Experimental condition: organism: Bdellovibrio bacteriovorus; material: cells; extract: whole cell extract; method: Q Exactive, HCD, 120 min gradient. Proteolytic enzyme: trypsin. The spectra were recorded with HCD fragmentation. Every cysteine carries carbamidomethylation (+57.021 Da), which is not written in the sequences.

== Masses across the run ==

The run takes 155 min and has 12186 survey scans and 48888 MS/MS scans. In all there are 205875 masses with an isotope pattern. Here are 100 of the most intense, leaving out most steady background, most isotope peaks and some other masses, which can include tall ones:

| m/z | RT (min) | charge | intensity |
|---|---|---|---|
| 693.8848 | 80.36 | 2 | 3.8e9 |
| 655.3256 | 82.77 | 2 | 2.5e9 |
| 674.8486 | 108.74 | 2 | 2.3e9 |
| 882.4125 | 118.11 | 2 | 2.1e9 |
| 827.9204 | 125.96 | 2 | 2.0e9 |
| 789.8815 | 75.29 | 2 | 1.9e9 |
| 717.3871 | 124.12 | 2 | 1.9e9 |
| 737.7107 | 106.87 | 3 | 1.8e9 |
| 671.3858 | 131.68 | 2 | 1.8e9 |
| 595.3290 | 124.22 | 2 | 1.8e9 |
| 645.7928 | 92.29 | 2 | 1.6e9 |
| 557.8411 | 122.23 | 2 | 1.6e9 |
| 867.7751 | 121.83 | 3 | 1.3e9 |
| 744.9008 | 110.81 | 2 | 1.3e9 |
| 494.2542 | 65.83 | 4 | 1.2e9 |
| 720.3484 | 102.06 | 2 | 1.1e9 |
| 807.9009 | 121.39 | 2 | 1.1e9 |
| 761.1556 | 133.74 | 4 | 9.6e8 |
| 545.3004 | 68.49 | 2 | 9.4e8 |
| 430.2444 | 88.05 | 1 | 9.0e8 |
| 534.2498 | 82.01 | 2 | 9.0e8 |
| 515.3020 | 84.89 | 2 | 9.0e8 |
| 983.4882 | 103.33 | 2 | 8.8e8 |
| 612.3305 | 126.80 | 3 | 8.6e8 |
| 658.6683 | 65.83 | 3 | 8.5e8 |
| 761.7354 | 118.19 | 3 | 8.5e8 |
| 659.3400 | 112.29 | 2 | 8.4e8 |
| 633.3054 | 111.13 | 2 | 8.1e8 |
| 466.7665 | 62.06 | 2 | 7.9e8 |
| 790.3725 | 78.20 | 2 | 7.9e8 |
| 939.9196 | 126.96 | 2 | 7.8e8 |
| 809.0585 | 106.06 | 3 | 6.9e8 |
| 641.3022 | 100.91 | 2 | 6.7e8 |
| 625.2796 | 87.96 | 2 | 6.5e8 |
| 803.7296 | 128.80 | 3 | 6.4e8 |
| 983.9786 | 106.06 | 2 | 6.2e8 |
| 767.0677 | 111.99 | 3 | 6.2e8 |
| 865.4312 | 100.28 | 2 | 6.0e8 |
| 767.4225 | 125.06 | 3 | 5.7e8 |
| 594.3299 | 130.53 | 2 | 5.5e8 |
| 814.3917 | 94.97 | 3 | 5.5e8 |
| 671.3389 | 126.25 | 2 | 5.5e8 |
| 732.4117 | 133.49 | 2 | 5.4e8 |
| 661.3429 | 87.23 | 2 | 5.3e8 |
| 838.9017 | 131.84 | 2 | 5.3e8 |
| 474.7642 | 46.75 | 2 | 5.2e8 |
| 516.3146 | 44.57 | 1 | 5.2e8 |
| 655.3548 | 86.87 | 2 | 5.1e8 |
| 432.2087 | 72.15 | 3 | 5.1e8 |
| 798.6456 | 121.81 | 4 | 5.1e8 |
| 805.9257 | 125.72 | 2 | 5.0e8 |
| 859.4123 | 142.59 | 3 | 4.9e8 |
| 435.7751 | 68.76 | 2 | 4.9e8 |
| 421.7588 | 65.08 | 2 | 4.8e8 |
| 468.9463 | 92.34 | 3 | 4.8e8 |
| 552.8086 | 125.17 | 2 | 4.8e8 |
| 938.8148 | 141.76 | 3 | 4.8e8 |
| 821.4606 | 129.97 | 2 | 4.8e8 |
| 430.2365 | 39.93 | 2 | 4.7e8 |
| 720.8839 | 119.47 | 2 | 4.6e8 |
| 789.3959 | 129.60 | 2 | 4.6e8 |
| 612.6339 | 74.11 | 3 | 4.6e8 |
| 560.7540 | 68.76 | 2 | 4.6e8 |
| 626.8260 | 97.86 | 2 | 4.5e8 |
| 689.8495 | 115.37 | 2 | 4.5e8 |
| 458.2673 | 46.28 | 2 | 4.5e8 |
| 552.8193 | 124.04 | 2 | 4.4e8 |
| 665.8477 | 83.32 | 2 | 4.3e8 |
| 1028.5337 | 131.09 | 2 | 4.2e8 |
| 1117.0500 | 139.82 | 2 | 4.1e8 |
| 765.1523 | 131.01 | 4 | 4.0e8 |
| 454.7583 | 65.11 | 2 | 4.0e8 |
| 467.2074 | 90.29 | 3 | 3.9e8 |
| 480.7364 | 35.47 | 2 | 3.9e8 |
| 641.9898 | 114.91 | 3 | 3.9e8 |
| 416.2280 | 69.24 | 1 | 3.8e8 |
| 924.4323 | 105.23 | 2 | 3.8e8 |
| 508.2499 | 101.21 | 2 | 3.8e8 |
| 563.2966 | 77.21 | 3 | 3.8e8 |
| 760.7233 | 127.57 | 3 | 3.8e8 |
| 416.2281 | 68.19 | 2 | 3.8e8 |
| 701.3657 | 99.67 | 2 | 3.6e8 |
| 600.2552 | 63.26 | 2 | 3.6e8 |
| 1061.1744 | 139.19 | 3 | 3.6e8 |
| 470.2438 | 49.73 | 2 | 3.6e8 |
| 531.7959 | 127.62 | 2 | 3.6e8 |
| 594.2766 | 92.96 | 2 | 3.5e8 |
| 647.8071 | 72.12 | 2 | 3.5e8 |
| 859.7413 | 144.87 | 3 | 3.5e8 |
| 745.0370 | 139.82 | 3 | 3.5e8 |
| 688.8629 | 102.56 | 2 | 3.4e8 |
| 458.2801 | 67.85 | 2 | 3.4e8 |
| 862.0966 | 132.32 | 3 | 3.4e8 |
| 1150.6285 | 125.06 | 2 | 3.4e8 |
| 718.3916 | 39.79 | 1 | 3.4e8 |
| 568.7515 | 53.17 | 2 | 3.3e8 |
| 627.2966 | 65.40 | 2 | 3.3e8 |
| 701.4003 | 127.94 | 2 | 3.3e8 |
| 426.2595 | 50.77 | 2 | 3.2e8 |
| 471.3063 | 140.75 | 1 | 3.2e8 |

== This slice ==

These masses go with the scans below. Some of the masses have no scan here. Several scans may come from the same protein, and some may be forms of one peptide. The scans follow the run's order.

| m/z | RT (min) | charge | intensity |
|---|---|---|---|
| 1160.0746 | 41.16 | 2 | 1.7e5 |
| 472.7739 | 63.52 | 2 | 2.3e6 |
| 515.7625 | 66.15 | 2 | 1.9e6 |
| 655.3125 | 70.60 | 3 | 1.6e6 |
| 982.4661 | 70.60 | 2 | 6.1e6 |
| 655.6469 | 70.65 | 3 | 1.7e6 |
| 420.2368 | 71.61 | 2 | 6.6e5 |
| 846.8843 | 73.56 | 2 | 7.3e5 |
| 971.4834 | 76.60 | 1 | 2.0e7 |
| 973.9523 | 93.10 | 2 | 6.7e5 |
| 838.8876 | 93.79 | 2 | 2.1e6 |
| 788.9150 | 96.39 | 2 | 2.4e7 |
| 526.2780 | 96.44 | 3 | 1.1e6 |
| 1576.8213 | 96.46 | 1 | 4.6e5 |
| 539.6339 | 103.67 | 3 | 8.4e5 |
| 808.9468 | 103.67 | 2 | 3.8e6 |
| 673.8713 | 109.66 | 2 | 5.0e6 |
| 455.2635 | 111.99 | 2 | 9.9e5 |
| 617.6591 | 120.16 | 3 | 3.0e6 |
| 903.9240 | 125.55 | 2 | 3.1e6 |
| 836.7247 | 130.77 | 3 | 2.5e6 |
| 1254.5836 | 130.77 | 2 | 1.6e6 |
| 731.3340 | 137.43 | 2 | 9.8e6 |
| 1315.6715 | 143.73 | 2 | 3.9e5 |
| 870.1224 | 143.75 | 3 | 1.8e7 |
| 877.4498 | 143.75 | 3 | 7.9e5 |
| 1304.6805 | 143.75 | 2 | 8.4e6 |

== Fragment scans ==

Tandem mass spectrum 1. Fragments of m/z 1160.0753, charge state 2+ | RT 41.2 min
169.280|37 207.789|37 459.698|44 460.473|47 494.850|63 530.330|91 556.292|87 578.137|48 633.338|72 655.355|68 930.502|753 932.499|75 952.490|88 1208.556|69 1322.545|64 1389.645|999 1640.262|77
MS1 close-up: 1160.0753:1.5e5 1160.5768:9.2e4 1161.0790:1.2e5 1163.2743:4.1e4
Candidates, best first: no reliable match

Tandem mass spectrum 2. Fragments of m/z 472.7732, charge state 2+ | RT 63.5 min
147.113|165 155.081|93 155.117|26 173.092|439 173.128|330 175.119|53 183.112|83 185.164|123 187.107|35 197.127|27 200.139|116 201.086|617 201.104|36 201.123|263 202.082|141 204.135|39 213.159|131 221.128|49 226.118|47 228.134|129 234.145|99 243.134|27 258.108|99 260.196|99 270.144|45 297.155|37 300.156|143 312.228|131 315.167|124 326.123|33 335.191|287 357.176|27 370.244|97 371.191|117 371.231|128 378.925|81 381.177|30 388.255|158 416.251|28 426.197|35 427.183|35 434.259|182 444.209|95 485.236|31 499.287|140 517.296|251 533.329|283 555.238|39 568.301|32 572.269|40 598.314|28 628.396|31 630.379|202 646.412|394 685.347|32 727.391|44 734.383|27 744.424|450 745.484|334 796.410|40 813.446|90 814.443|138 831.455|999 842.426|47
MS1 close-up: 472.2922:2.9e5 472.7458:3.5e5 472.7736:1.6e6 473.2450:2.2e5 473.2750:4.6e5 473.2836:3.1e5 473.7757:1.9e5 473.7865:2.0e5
Candidates, best first: {"ISNLEQLK": 0.99}
From: Solute-binding protein family 3/N-terminal domain-containing protein (Bd1343, Q6MNB6)
Ions assigned: 831.455 -> y7, 744.424 -> y6, 173.128 -> a2, 201.123 -> b2, 517.296 -> y4, 630.379 -> y5, 147.113 -> y1, 388.255 -> y3, 202.082 -> internal SN, 499.287 -> y4-H2O, 228.134 -> internal NL, 371.231 -> y3-NH3, 315.167 -> b3, 371.191 -> internal LEQ, 200.139 -> internal NL-CO, 260.196 -> y2, 258.108 -> internal EQ, 370.244 -> y3-H2O, 444.209 -> internal SNLE, 813.446 -> y7-H2O, 183.112 -> b2-H2O, 727.391 -> y6-NH3, 297.155 -> b3-H2O, 685.347 -> b6, 485.236 -> internal NLEQ, 243.134 -> internal LE, 357.176 -> internal NLE
Likely co-fragmented peptide: AEVLVVTSK [z=2] - 201.086 -> b2, 234.145 -> y2, 300.156 -> b3, 335.191 -> y3, 434.259 -> y4, 533.329 -> y5, 646.412 -> y6, 745.484 -> y7

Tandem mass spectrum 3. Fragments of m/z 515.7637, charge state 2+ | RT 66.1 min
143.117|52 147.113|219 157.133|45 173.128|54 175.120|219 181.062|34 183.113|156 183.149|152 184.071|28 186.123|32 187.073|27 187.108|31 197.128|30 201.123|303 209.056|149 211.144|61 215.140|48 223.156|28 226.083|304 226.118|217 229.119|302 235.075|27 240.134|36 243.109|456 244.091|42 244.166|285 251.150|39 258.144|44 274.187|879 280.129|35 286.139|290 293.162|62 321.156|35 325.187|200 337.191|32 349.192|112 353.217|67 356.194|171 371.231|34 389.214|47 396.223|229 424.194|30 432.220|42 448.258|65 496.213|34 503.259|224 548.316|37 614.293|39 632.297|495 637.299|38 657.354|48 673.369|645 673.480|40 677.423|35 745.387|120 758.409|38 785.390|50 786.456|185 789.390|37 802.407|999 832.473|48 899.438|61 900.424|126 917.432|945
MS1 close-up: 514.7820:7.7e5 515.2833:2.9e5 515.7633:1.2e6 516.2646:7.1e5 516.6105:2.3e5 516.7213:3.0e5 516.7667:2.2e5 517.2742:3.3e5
Candidates, best first: {"IDGLENDVR": 0.99}
From: Uncharacterized protein (Bd0485, Q6MQI1)
Ions assigned: 802.407 -> y7, 917.432 -> y8, 274.187 -> y2, 632.297 -> y5, 226.083 -> internal EN-H2O, 201.123 -> a2, 229.119 -> b2, 286.139 -> b3, 503.259 -> y4, 175.120 -> y1, 745.387 -> y6, 785.390 -> y7-NH3, 389.214 -> y3, 258.144 -> a3, 244.091 -> internal EN, 614.293 -> y5-H2O

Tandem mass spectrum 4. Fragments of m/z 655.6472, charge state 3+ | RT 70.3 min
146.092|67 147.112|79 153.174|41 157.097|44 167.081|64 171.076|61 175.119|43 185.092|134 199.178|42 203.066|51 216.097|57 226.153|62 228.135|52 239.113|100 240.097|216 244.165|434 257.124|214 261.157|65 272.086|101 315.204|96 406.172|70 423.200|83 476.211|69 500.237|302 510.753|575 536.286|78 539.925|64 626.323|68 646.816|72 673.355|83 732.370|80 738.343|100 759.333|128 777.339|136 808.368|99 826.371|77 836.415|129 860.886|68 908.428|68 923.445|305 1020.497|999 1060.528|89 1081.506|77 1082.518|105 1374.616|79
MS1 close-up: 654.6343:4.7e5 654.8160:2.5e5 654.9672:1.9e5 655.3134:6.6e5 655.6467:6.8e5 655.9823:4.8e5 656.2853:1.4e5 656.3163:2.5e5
Candidates, best first: {"QQPSISDSTPSYQETAPK selected as M+1": 0.90}
From: Outer membrane beta-barrel domain-containing protein (Bd0829, Q6MPL9)
Ions assigned: 1020.497 -> y9, 510.753 -> y9++, 244.165 -> y2, 923.445 -> y8, 500.237 -> internal PSISD, 240.097 -> b2-NH3, 257.124 -> b2, 185.092 -> internal PS, 836.415 -> y7, 239.113 -> b2-H2O, 738.343 -> b7-H2O, 315.204 -> y3, 423.200 -> b4-H2O, 673.355 -> y6, 147.112 -> y1, 536.286 -> b5-H2O, 476.211 -> internal PSYQ, 167.081 -> internal PS-H2O, 226.153 -> y2-H2O, 203.066 -> internal SD, 157.097 -> internal PS-CO

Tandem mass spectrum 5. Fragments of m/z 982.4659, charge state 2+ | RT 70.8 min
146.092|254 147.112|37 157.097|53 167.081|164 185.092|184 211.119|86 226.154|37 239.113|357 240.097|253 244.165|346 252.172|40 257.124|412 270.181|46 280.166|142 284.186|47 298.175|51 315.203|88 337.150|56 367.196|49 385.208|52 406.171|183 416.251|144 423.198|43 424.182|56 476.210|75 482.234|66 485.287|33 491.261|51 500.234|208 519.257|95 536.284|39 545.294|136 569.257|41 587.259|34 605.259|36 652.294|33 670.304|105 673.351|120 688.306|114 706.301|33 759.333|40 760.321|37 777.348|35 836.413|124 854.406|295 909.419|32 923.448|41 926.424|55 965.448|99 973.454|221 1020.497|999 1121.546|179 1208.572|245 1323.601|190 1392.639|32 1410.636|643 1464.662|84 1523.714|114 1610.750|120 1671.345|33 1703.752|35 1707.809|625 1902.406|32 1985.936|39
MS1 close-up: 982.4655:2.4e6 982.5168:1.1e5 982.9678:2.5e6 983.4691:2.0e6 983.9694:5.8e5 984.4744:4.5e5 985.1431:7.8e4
Candidates, best first: {"QQPSISDSTPSYQETAPK": 0.99}
From: Outer membrane beta-barrel domain-containing protein (Bd0829, Q6MPL9)
Ions assigned: 1020.497 -> y9, 1410.636 -> y13, 1707.809 -> y16, 257.124 -> b2, 239.113 -> b2-H2O, 244.165 -> y2, 854.406 -> y16++, 240.097 -> b2-NH3, 1208.572 -> y11, 973.454 -> p-H2O++, 500.234 -> internal PSISD, 1323.601 -> y12, 185.092 -> internal PS, 1121.546 -> y10, 167.081 -> internal PS-H2O, 416.251 -> y4, 545.294 -> y5, 836.413 -> y7, 673.351 -> y6, 1610.750 -> y15, 1523.714 -> y14, 315.203 -> y3, 476.210 -> internal PSYQ, 424.182 -> b4-NH3, 337.150 -> b3-NH3, 926.424 -> b9-H2O, 157.097 -> internal PS-CO, 385.208 -> internal PSIS, 298.175 -> y3-NH3, 423.198 -> b4-H2O, 923.448 -> y8, 536.284 -> b5-H2O, 147.112 -> y1, 226.154 -> y2-H2O, 605.259 -> internal PSYQE, 1703.752 -> b16-NH3, 706.301 -> internal PSYQET, 1392.639 -> y13-H2O, 909.419 -> y17-H2O++

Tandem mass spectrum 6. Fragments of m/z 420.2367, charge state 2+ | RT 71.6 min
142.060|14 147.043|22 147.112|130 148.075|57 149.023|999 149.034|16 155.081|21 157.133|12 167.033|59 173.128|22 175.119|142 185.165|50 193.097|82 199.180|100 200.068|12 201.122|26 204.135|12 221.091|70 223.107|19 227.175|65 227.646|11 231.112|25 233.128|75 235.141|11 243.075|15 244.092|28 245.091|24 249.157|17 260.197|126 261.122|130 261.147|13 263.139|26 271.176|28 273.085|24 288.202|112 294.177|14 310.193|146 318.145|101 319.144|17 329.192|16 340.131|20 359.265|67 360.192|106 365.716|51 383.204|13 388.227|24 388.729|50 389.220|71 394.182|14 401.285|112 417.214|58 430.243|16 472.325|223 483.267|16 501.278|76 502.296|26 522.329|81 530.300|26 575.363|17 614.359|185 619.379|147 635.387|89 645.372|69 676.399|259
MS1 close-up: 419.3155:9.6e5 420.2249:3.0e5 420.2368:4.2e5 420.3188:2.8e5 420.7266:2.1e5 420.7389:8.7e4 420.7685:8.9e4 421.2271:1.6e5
Candidates, best first: {"YGPYVLK": 0.99}
From: Solute-binding protein family 3/N-terminal domain-containing protein (Bd1343, Q6MNB6)
Ions assigned: 676.399 -> y6, 619.379 -> y5, 310.193 -> y5++, 147.112 -> y1, 260.197 -> y2, 360.192 -> internal PYV, 318.145 -> b3, 193.097 -> a2, 522.329 -> y4, 221.091 -> b2, 359.265 -> y3, 417.214 -> internal GPYV

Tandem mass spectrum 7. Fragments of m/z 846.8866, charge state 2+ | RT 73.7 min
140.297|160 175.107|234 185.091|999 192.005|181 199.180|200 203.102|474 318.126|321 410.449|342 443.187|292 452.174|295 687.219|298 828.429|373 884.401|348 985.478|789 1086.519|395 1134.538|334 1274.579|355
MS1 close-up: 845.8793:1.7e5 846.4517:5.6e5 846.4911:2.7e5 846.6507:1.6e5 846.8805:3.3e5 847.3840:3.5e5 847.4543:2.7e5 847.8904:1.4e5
Candidates, best first: {"TTTDSTTTNDLM[Oxidation]TFK": 0.90}
From: Uncharacterized protein (Bd0485, Q6MQI1)
Ions assigned: 185.091 -> b2-H2O, 985.478 -> y8, 203.102 -> b2, 1086.519 -> y9, 1274.579 -> y11, 884.401 -> y7, 318.126 -> internal TTD, 175.107 -> a2

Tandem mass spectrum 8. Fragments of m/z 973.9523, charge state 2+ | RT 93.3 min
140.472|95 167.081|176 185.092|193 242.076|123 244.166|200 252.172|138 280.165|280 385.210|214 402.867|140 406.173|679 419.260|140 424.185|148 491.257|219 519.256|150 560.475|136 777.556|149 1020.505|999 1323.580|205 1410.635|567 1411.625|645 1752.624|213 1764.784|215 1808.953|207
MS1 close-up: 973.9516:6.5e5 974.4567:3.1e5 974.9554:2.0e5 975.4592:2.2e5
Relative to scan 5, the neutral mass is about 17.03 Da lighter. The peaks in common include that scan's y2, y9, y12 and y13.
Candidates, best first: {"[Gln->pyro-Glu]-QQPSISDSTPSYQETAPK": 0.90}
From: Outer membrane beta-barrel domain-containing protein (Bd0829, Q6MPL9)
Ions assigned: 1020.505 -> y9, 406.173 -> b4-H2O, 1410.635 -> y13, 385.210 -> internal PSIS, 1323.580 -> y12, 244.166 -> y2, 185.092 -> internal PS, 167.081 -> internal PS-H2O, 519.256 -> b5-H2O, 424.185 -> b4

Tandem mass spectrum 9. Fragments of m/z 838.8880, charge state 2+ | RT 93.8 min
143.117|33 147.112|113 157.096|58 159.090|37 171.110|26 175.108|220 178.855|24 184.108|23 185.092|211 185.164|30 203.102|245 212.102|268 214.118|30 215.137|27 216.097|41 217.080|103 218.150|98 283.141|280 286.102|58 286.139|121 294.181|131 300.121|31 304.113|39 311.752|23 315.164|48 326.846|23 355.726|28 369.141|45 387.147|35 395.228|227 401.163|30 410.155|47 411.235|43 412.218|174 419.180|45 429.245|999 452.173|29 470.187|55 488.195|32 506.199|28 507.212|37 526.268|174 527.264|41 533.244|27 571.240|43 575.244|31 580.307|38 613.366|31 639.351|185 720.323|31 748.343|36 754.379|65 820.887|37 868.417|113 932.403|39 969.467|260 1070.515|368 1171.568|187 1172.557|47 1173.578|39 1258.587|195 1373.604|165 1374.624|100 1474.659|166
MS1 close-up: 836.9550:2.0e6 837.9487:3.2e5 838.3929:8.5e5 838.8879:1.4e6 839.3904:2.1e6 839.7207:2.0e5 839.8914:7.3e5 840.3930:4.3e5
Compared with scan 7, this peptide measures about 16.00 Da lighter. Shared peaks include scan 7's b2. Shifted by that mass: that scan's y7 to 868.417, y8 to 969.467, y9 to 1070.515, y11 to 1258.587.
Candidates, best first: {"TTTDSTTTNDLMTFK": 0.99}
From: Uncharacterized protein (Bd0485, Q6MQI1)
Ions assigned: 1070.515 -> y9, 969.467 -> y8, 203.102 -> b2, 395.228 -> y3, 175.108 -> a2, 185.092 -> b2-H2O, 1258.587 -> y11, 1171.568 -> y10, 639.351 -> y5, 526.268 -> y4, 1474.659 -> y13, 1373.604 -> y12, 294.181 -> y2, 286.139 -> b3-H2O, 147.112 -> y1, 868.417 -> y7, 217.080 -> internal TD, 754.379 -> y6, 286.102 -> internal TDS-H2O, 419.180 -> b4, 216.097 -> internal TN, 304.113 -> internal TDS, 488.195 -> b5-H2O, 401.163 -> b4-H2O, 506.199 -> b5

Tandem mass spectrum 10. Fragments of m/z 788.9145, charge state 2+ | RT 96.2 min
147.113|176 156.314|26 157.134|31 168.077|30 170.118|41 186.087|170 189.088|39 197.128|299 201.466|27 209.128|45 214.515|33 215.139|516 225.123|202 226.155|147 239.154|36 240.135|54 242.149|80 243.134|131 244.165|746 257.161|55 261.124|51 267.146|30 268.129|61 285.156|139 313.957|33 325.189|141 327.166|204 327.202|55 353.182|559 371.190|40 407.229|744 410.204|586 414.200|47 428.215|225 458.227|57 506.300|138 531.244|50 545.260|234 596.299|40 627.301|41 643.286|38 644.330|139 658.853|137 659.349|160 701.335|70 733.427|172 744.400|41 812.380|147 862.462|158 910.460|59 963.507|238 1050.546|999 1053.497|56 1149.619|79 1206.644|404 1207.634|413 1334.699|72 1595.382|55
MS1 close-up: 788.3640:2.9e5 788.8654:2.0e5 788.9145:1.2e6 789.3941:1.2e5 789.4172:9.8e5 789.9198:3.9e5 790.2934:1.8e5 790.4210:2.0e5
Candidates, best first: {"EIQGVSTENLVYPK": 0.99}
From: Outer membrane beta-barrel domain-containing protein (Bd0829, Q6MPL9)
Ions assigned: 1050.546 -> y9, 244.165 -> y2, 407.229 -> y3, 410.204 -> b4-H2O, 353.182 -> b3-H2O, 215.139 -> a2, 1206.644 -> y11, 963.507 -> y8, 428.215 -> b4, 225.123 -> b2-H2O, 147.113 -> y1, 733.427 -> y6, 186.087 -> internal QG, 659.349 -> y12-NH3++, 862.462 -> y7, 226.155 -> y2-H2O, 285.156 -> internal QGV, 506.300 -> y4, 658.853 -> y12-H2O++, 243.134 -> b2, 242.149 -> internal IQ, 1149.619 -> y10, 1334.699 -> y12, 458.227 -> internal TENL, 327.202 -> internal NLV, 261.124 -> internal YP, 596.299 -> b6-H2O, 371.190 -> b3, 189.088 -> internal ST

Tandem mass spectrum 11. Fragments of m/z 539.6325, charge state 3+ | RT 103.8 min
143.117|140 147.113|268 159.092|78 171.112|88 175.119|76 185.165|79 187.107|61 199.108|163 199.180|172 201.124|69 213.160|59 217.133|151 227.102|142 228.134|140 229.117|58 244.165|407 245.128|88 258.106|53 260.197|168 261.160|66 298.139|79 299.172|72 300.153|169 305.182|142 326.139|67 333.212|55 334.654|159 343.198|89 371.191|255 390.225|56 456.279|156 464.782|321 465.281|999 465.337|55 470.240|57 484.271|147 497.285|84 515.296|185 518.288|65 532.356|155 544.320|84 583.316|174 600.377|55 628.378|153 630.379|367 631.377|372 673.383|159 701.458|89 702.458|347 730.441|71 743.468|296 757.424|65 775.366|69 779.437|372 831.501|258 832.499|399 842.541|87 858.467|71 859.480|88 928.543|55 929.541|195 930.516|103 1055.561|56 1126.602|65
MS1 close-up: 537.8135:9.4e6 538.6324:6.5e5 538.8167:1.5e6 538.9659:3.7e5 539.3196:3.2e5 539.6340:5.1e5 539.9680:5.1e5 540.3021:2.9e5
Candidates, best first: {"VQSSNTSAVLADAIIK": 0.90}
From: Uncharacterized protein (Bd0485, Q6MQI1)
Ions assigned: 630.379 -> y6, 743.468 -> y7, 147.113 -> y1, 260.197 -> y2, 228.134 -> b2, 842.541 -> y8, 298.139 -> b3-NH3, 775.366 -> b8

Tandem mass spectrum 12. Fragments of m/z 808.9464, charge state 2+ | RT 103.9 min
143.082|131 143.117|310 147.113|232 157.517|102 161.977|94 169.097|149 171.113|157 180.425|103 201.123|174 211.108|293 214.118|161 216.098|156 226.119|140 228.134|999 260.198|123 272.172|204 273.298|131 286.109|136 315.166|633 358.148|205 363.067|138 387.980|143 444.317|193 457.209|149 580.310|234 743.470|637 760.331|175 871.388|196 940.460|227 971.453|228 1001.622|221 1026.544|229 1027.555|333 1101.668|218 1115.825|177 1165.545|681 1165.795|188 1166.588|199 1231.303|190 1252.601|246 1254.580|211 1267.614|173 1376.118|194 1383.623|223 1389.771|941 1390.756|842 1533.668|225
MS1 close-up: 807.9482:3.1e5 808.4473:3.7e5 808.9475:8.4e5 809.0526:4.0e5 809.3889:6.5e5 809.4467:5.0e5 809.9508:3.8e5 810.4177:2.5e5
Same neutral mass as scan 11, at another charge and at about the same time. Shared peaks include scan 11's b2, y1, y2 and y7.
Candidates, best first: {"VQSSNTSAVLADAIIK": 0.90}
From: Uncharacterized protein (Bd0485, Q6MQI1)
Ions assigned: 228.134 -> b2, 1389.771 -> y14, 743.470 -> y7, 315.166 -> b3, 211.108 -> b2-NH3, 147.113 -> y1, 1101.668 -> y11, 444.317 -> y4, 260.198 -> y2

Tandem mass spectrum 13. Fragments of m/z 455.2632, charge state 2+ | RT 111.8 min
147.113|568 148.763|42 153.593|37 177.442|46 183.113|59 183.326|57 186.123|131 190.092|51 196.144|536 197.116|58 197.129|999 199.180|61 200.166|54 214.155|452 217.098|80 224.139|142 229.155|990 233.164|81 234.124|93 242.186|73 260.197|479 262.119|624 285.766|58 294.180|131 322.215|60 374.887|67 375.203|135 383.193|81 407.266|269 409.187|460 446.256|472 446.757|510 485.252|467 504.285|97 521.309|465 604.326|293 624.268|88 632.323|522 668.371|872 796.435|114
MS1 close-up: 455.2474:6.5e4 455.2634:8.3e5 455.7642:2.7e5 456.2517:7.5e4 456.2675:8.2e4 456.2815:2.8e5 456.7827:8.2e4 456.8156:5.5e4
Candidates, best first: {"QIFNFLK": 0.99}
From: DUF2062 domain-containing protein (Bd2944, Q6MJ41)
Ions assigned: 668.371 -> y5, 262.119 -> internal FN, 147.113 -> y1, 632.323 -> b5-H2O, 446.757 -> p-NH3++, 260.197 -> y2, 446.256 -> p-H2O++, 485.252 -> b4-H2O, 521.309 -> y4, 409.187 -> internal FNF, 214.155 -> a2, 407.266 -> y3, 224.139 -> b2-H2O, 375.203 -> internal IFN, 504.285 -> y4-NH3, 234.124 -> internal FN-CO, 242.186 -> y2-H2O

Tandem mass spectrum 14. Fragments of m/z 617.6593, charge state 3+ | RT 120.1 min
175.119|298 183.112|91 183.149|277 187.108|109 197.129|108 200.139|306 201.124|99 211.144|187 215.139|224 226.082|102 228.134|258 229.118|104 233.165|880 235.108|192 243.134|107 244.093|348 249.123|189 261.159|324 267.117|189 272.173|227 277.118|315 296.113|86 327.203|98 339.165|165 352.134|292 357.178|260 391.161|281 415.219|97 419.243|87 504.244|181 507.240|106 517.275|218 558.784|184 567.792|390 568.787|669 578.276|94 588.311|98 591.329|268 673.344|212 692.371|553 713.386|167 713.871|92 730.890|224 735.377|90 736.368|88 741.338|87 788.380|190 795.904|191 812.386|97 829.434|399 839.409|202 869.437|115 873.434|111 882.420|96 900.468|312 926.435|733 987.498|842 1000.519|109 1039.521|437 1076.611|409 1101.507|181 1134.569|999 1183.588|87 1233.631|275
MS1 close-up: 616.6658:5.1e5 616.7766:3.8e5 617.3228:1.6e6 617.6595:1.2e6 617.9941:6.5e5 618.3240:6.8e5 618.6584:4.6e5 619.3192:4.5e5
Candidates, best first: {"IFENLVFSAHTTAFPR selected as M+1": 0.99}
From: Solute-binding protein family 3/N-terminal domain-containing protein (Bd1343, Q6MNB6)
Ions assigned: 1134.569 -> y10, 233.165 -> a2, 987.498 -> y9, 692.371 -> y6, 829.434 -> y7, 567.792 -> y10++, 244.093 -> internal EN, 261.159 -> b2, 277.118 -> internal FE, 900.468 -> y8, 200.139 -> internal NL-CO, 175.119 -> y1, 391.161 -> internal FEN, 1233.631 -> y11, 591.329 -> y5, 357.178 -> internal ENL, 228.134 -> internal NL, 272.173 -> y2, 730.890 -> y13++, 235.108 -> internal FS, 249.123 -> internal FE-CO, 558.784 -> y10-H2O++, 504.244 -> b4, 339.165 -> internal ENL-H2O, 226.082 -> internal EN-H2O, 327.203 -> internal NLV, 415.219 -> y7++, 419.243 -> y3

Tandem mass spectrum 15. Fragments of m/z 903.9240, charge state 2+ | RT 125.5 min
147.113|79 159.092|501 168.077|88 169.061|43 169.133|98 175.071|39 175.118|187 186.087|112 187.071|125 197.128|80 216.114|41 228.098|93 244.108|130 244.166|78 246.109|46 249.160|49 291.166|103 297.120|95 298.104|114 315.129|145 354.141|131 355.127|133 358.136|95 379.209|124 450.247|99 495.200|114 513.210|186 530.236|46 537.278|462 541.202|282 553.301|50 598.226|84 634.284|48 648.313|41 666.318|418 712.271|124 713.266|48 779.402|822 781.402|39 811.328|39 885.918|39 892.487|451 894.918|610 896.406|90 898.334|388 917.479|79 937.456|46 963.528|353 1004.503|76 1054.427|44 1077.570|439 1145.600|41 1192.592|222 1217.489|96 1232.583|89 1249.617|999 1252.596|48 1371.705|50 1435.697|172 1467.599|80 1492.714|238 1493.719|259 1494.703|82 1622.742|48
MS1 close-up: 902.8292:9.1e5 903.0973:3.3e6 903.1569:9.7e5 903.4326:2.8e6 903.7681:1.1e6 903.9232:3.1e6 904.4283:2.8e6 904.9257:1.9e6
Candidates, best first: {"QGEGWGDNAILESAGFR": 0.99}
From: Solute-binding protein family 3/N-terminal domain-containing protein (Bd1343, Q6MNB6)
Ions assigned: 1249.617 -> y12, 779.402 -> y7, 894.918 -> p-H2O++, 159.092 -> imm. W, 537.278 -> y5, 892.487 -> y8, 1077.570 -> y10, 666.318 -> y6, 898.334 -> b9-NH3, 963.528 -> y9, 541.202 -> b5-NH3, 1493.719 -> y14 iso1, 1492.714 -> y14, 1192.592 -> y11, 175.118 -> y1, 1435.697 -> y13, 315.129 -> b3, 355.127 -> b4-NH3, 354.141 -> b4-H2O, 244.108 -> internal GW, 187.071 -> internal GE, 379.209 -> y3, 712.271 -> b7-H2O, 298.104 -> b3-NH3, 186.087 -> b2, 450.247 -> y4, 297.120 -> b3-H2O, 358.136 -> internal GDNA, 1232.583 -> y12-NH3, 168.077 -> b2-H2O, 598.226 -> b6-NH3, 169.061 -> b2-NH3, 648.313 -> y6-H2O, 216.114 -> internal GW-CO

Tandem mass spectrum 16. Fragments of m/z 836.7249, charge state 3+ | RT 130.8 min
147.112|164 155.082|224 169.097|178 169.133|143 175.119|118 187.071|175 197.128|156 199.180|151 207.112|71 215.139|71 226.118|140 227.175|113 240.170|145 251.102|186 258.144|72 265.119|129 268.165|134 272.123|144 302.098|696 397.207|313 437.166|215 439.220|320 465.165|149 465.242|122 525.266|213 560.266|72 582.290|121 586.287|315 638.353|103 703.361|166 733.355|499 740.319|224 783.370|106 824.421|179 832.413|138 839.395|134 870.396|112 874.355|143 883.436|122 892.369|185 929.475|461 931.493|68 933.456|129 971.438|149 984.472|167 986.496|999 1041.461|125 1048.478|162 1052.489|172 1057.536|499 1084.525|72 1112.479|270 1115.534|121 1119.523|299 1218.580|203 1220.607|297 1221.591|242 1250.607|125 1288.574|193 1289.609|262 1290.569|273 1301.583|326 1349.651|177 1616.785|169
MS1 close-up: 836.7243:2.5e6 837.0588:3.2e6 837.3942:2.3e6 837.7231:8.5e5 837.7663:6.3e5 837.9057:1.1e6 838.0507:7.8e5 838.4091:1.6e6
Candidates, best first: {"ADDYPASTAPGIEYAGPVFFYEK": 0.99}
From: Uncharacterized protein (Bd0485, Q6MQI1)
Ions assigned: 986.496 -> y8, 302.098 -> b3, 733.355 -> y5, 1057.536 -> y9, 929.475 -> y7, 439.220 -> y3, 586.287 -> y4, 397.207 -> internal PGIE, 1220.607 -> y10, 155.082 -> internal PG, 437.166 -> a4, 525.266 -> internal PASTAP, 1288.574 -> b13, 892.369 -> b9, 169.097 -> internal PA, 1349.651 -> y11, 187.071 -> b2, 1616.785 -> y14, 147.112 -> y1, 197.128 -> internal PV, 465.165 -> b4, 169.133 -> internal PV-CO, 874.355 -> b9-H2O, 226.118 -> internal APG, 268.165 -> internal PGI, 465.242 -> y7++, 783.370 -> internal PVFFYE, 258.144 -> y2-H2O

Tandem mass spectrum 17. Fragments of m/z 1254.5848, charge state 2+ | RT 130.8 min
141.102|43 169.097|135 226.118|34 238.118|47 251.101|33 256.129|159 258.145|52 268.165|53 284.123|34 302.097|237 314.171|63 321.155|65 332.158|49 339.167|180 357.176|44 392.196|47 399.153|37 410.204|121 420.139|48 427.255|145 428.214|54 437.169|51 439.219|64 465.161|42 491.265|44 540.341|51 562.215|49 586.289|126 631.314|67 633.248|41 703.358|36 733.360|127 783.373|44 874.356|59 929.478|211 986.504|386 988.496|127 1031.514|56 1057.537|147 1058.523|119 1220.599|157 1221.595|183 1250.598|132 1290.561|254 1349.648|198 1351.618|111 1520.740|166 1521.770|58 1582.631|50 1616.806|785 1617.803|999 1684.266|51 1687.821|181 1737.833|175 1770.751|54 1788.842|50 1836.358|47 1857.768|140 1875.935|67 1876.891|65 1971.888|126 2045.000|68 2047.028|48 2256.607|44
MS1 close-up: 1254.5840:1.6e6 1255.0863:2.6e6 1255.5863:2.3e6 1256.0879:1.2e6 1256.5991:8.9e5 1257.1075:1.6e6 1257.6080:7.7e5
Same neutral mass as scan 16, at another charge and at about the same time. Shared peaks include scan 16's y4, y5, y7, y8, y9, y10, y11 and y14.
Candidates, best first: {"ADDYPASTAPGIEYAGPVFFYEK": 0.99}
From: Uncharacterized protein (Bd0485, Q6MQI1)
Ions assigned: 1617.803 -> y14 iso1, 1616.806 -> y14, 986.504 -> y8, 302.097 -> b3, 929.478 -> y7, 1349.648 -> y11, 1221.595 -> y10 iso1, 1687.821 -> y15, 256.129 -> internal PAS, 1220.599 -> y10, 1057.537 -> y9, 733.360 -> y5, 586.289 -> y4, 631.314 -> internal PGIEYA, 1875.935 -> y17, 439.219 -> y3, 874.356 -> b9-H2O, 428.214 -> internal PASTA, 268.165 -> internal PGI, 258.145 -> y2-H2O, 437.169 -> a4, 332.158 -> internal YPA, 562.215 -> b5, 238.118 -> internal PAS-H2O, 783.373 -> internal PVFFYE, 357.176 -> internal PAST, 491.265 -> internal PVFF, 465.161 -> b4, 633.248 -> b6, 226.118 -> internal APG

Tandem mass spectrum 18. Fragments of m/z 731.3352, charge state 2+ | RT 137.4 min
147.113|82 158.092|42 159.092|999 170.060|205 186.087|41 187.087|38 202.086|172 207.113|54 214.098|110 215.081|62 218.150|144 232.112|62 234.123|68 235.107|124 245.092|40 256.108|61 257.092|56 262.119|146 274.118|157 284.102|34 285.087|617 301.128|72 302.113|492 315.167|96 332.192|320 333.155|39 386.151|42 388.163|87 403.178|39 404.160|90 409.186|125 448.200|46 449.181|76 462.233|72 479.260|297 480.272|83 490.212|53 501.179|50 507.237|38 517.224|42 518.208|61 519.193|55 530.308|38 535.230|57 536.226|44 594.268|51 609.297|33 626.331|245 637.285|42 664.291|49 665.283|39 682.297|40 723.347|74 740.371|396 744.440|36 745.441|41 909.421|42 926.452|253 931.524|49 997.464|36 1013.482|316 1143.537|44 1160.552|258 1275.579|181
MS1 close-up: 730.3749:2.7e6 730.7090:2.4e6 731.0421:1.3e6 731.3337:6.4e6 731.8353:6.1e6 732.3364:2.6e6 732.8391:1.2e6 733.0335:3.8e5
Candidates, best first: {"WDFSWNFFNAK": 0.99}
From: Outer membrane beta-barrel domain-containing protein (Bd0829, Q6MPL9)
Ions assigned: 159.092 -> imm. W, 302.113 -> b2, 740.371 -> y6, 332.192 -> y3, 1013.482 -> y8, 479.260 -> y4, 1160.552 -> y9, 926.452 -> y7, 626.331 -> y5, 1275.579 -> y10, 274.118 -> a2, 262.119 -> internal NF, 218.150 -> y2, 409.186 -> internal NFF, 235.107 -> internal FS, 315.167 -> y3-NH3, 388.163 -> internal SWN, 147.113 -> y1, 449.181 -> b3, 723.347 -> y6-NH3, 301.128 -> internal WN, 462.233 -> y4-NH3, 234.123 -> internal NF-CO, 518.208 -> b4-H2O, 535.230 -> internal FSWN, 207.113 -> internal FS-CO, 448.200 -> internal WNF, 909.421 -> y7-NH3, 158.092 -> internal NA-CO, 186.087 -> internal NA, 333.155 -> internal FNA, 284.102 -> b2-H2O, 609.297 -> y5-NH3

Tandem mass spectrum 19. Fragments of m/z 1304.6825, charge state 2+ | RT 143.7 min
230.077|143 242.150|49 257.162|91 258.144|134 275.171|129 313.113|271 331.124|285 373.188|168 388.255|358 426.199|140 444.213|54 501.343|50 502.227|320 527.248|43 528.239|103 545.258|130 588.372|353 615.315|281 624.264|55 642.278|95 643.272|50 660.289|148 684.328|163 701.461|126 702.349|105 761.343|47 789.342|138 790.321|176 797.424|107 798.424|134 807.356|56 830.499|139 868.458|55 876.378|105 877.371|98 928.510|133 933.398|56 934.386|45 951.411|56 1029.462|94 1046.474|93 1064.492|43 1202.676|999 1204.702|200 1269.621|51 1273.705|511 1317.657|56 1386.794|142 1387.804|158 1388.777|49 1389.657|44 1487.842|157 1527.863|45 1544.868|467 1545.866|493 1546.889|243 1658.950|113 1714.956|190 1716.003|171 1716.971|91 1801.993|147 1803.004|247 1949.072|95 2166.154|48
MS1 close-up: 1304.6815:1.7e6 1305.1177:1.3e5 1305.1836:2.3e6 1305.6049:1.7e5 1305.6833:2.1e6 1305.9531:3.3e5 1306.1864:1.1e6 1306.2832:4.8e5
Candidates, best first: {"DNTLTDFSGLGTLAPFQEISIIQK": 0.99}
From: Outer membrane beta-barrel domain-containing protein (Bd0829, Q6MPL9)
Ions assigned: 1202.676 -> y10, 1273.705 -> y11, 1545.866 -> y14 iso1, 1544.868 -> y14, 388.255 -> y3, 588.372 -> y5, 502.227 -> internal PFQE, 331.124 -> b3, 615.315 -> internal PFQEI, 313.113 -> b3-H2O, 1803.004 -> y17 iso1, 1714.956 -> y16, 790.321 -> b7-NH3, 373.188 -> internal PFQ, 1387.804 -> y12 iso1, 1487.842 -> y13, 660.289 -> b6, 1801.993 -> y17, 230.077 -> b2, 1386.794 -> y12, 426.199 -> b4-H2O, 830.499 -> y7, 789.342 -> b7-H2O, 258.144 -> y2-NH3, 545.258 -> b5, 275.171 -> y2, 701.461 -> y6, 702.349 -> internal PFQEIS, 876.378 -> b8-H2O, 528.239 -> b5-NH3, 877.371 -> b8-NH3, 642.278 -> b6-H2O, 1949.072 -> y18, 1046.474 -> b10-H2O, 257.162 -> y2-H2O, 807.356 -> b7, 951.411 -> b9, 933.398 -> b9-H2O, 444.213 -> b4, 501.343 -> y4, 242.150 -> internal IQ, 1527.863 -> y14-NH3, 934.386 -> b9-NH3, 1389.657 -> b14-NH3, 527.248 -> b5-H2O, 1064.492 -> b10

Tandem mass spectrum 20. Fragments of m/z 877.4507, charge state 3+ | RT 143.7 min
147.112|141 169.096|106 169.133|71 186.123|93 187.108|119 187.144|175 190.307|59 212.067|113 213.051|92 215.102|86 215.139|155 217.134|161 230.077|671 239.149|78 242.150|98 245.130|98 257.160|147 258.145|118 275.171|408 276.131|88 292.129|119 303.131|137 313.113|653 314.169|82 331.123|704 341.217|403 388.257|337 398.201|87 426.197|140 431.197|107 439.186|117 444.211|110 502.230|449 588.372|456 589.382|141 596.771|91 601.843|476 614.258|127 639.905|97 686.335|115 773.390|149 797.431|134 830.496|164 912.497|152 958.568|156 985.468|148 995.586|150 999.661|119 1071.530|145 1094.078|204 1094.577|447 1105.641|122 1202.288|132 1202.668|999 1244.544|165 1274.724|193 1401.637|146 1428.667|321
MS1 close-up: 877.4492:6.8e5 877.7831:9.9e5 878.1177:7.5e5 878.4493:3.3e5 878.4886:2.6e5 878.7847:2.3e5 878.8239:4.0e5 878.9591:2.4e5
Against scan 19, this peptide measures about 21.98 Da heavier. Recurring here: that scan's b2, b3, b4, y2, y3, y5, y7 and y10.
Candidates, best first: {"DNTLTDFSGLGTLAPFQEISIIQK with a sodium ion in place of a proton (+21.982 Da); the site is not settled": 0.90}
From: Outer membrane beta-barrel domain-containing protein (Bd0829, Q6MPL9)
Ions assigned: 1202.668 -> y10, 331.123 -> b3, 230.077 -> b2, 313.113 -> b3-H2O, 601.843 -> y10++, 588.372 -> y5, 502.230 -> internal PFQE, 1094.577 -> y20++ iso1, 275.171 -> y2, 388.257 -> y3, 1428.667 -> b14, 1094.078 -> y20++, 187.144 -> internal TL-CO, 1244.544 -> b12, 830.496 -> y7, 217.134 -> internal PF-CO, 958.568 -> y8, 215.139 -> internal TL, 257.160 -> y2-H2O, 147.112 -> y1, 426.197 -> b4-H2O, 303.131 -> a3, 1105.641 -> y9, 292.129 -> internal FSG, 258.145 -> y2-NH3, 212.067 -> b2-H2O, 444.211 -> b4, 169.096 -> internal AP, 245.130 -> internal PF, 242.150 -> internal IQ, 213.051 -> b2-NH3

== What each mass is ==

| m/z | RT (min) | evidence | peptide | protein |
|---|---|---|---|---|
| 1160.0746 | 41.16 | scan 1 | unknown | - |
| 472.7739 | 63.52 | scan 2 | ISNLEQLK | Solute-binding protein family 3/N-terminal domain-containing protein (Q6MNB6) |
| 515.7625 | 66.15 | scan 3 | IDGLENDVR | Uncharacterized protein (Q6MQI1) |
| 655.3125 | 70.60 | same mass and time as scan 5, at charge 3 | QQPSISDSTPSYQETAPK | Outer membrane beta-barrel domain-containing protein (Q6MPL9) |
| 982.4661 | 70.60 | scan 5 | QQPSISDSTPSYQETAPK | Outer membrane beta-barrel domain-containing protein (Q6MPL9) |
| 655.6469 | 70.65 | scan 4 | QQPSISDSTPSYQETAPK selected as M+1 | Outer membrane beta-barrel domain-containing protein (Q6MPL9) |
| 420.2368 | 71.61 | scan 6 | YGPYVLK | Solute-binding protein family 3/N-terminal domain-containing protein (Q6MNB6) |
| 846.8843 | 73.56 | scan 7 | TTTDSTTTNDLM[Oxidation]TFK | Uncharacterized protein (Q6MQI1) |
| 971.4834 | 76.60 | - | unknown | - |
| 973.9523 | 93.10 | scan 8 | [Gln->pyro-Glu]-QQPSISDSTPSYQETAPK | Outer membrane beta-barrel domain-containing protein (Q6MPL9) |
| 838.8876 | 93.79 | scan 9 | TTTDSTTTNDLMTFK | Uncharacterized protein (Q6MQI1) |
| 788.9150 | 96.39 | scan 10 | EIQGVSTENLVYPK | Outer membrane beta-barrel domain-containing protein (Q6MPL9) |
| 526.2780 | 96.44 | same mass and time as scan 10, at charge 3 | EIQGVSTENLVYPK | Outer membrane beta-barrel domain-containing protein (Q6MPL9) |
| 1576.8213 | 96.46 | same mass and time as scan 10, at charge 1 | EIQGVSTENLVYPK | Outer membrane beta-barrel domain-containing protein (Q6MPL9) |
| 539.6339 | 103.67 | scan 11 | VQSSNTSAVLADAIIK | Uncharacterized protein (Q6MQI1) |
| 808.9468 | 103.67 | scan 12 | VQSSNTSAVLADAIIK | Uncharacterized protein (Q6MQI1) |
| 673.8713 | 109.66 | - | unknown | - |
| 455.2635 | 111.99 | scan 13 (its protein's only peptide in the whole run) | QIFNFLK | DUF2062 domain-containing protein (Q6MJ41) (rests on one peptide) |
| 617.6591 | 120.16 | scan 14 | IFENLVFSAHTTAFPR selected as M+1 | Solute-binding protein family 3/N-terminal domain-containing protein (Q6MNB6) |
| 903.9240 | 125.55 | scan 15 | QGEGWGDNAILESAGFR | Solute-binding protein family 3/N-terminal domain-containing protein (Q6MNB6) |
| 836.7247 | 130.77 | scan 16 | ADDYPASTAPGIEYAGPVFFYEK | Uncharacterized protein (Q6MQI1) |
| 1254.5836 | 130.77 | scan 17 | ADDYPASTAPGIEYAGPVFFYEK | Uncharacterized protein (Q6MQI1) |
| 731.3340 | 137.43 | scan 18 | WDFSWNFFNAK | Outer membrane beta-barrel domain-containing protein (Q6MPL9) |
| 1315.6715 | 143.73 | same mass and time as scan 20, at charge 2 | DNTLTDFSGLGTLAPFQEISIIQK and a sodium ion in place of a proton (+21.982 Da), position not fixed by the fragments | Outer membrane beta-barrel domain-containing protein (Q6MPL9) |
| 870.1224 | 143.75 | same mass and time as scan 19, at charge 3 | DNTLTDFSGLGTLAPFQEISIIQK | Outer membrane beta-barrel domain-containing protein (Q6MPL9) |
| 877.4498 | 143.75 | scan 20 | DNTLTDFSGLGTLAPFQEISIIQK, carrying a sodium ion in place of a proton (+21.982 Da) at an undetermined site | Outer membrane beta-barrel domain-containing protein (Q6MPL9) |
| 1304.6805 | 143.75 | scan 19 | DNTLTDFSGLGTLAPFQEISIIQK | Outer membrane beta-barrel domain-containing protein (Q6MPL9) |

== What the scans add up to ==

- Scans 2, 6, 14 and 15: 4 peptides of Solute-binding protein family 3/N-terminal domain-containing protein (Bd1343, Q6MNB6). These scans cover residues 34-40, 106-113, 119-135 and 145-160 of its 270 residues.
- Scans 3, 7, 9, 11, 12, 16 and 17: 4 peptides of Uncharacterized protein (Bd0485, Q6MQI1). These scans cover residues 138-153, 205-219, 270-292 and 324-332 of its 490 residues.
- Scans 4, 5, 8, 10, 18, 19 and 20: 4 peptides of Outer membrane beta-barrel domain-containing protein (Bd0829, Q6MPL9). These scans cover residues 45-86, 149-162 and 228-238 of its 266 residues.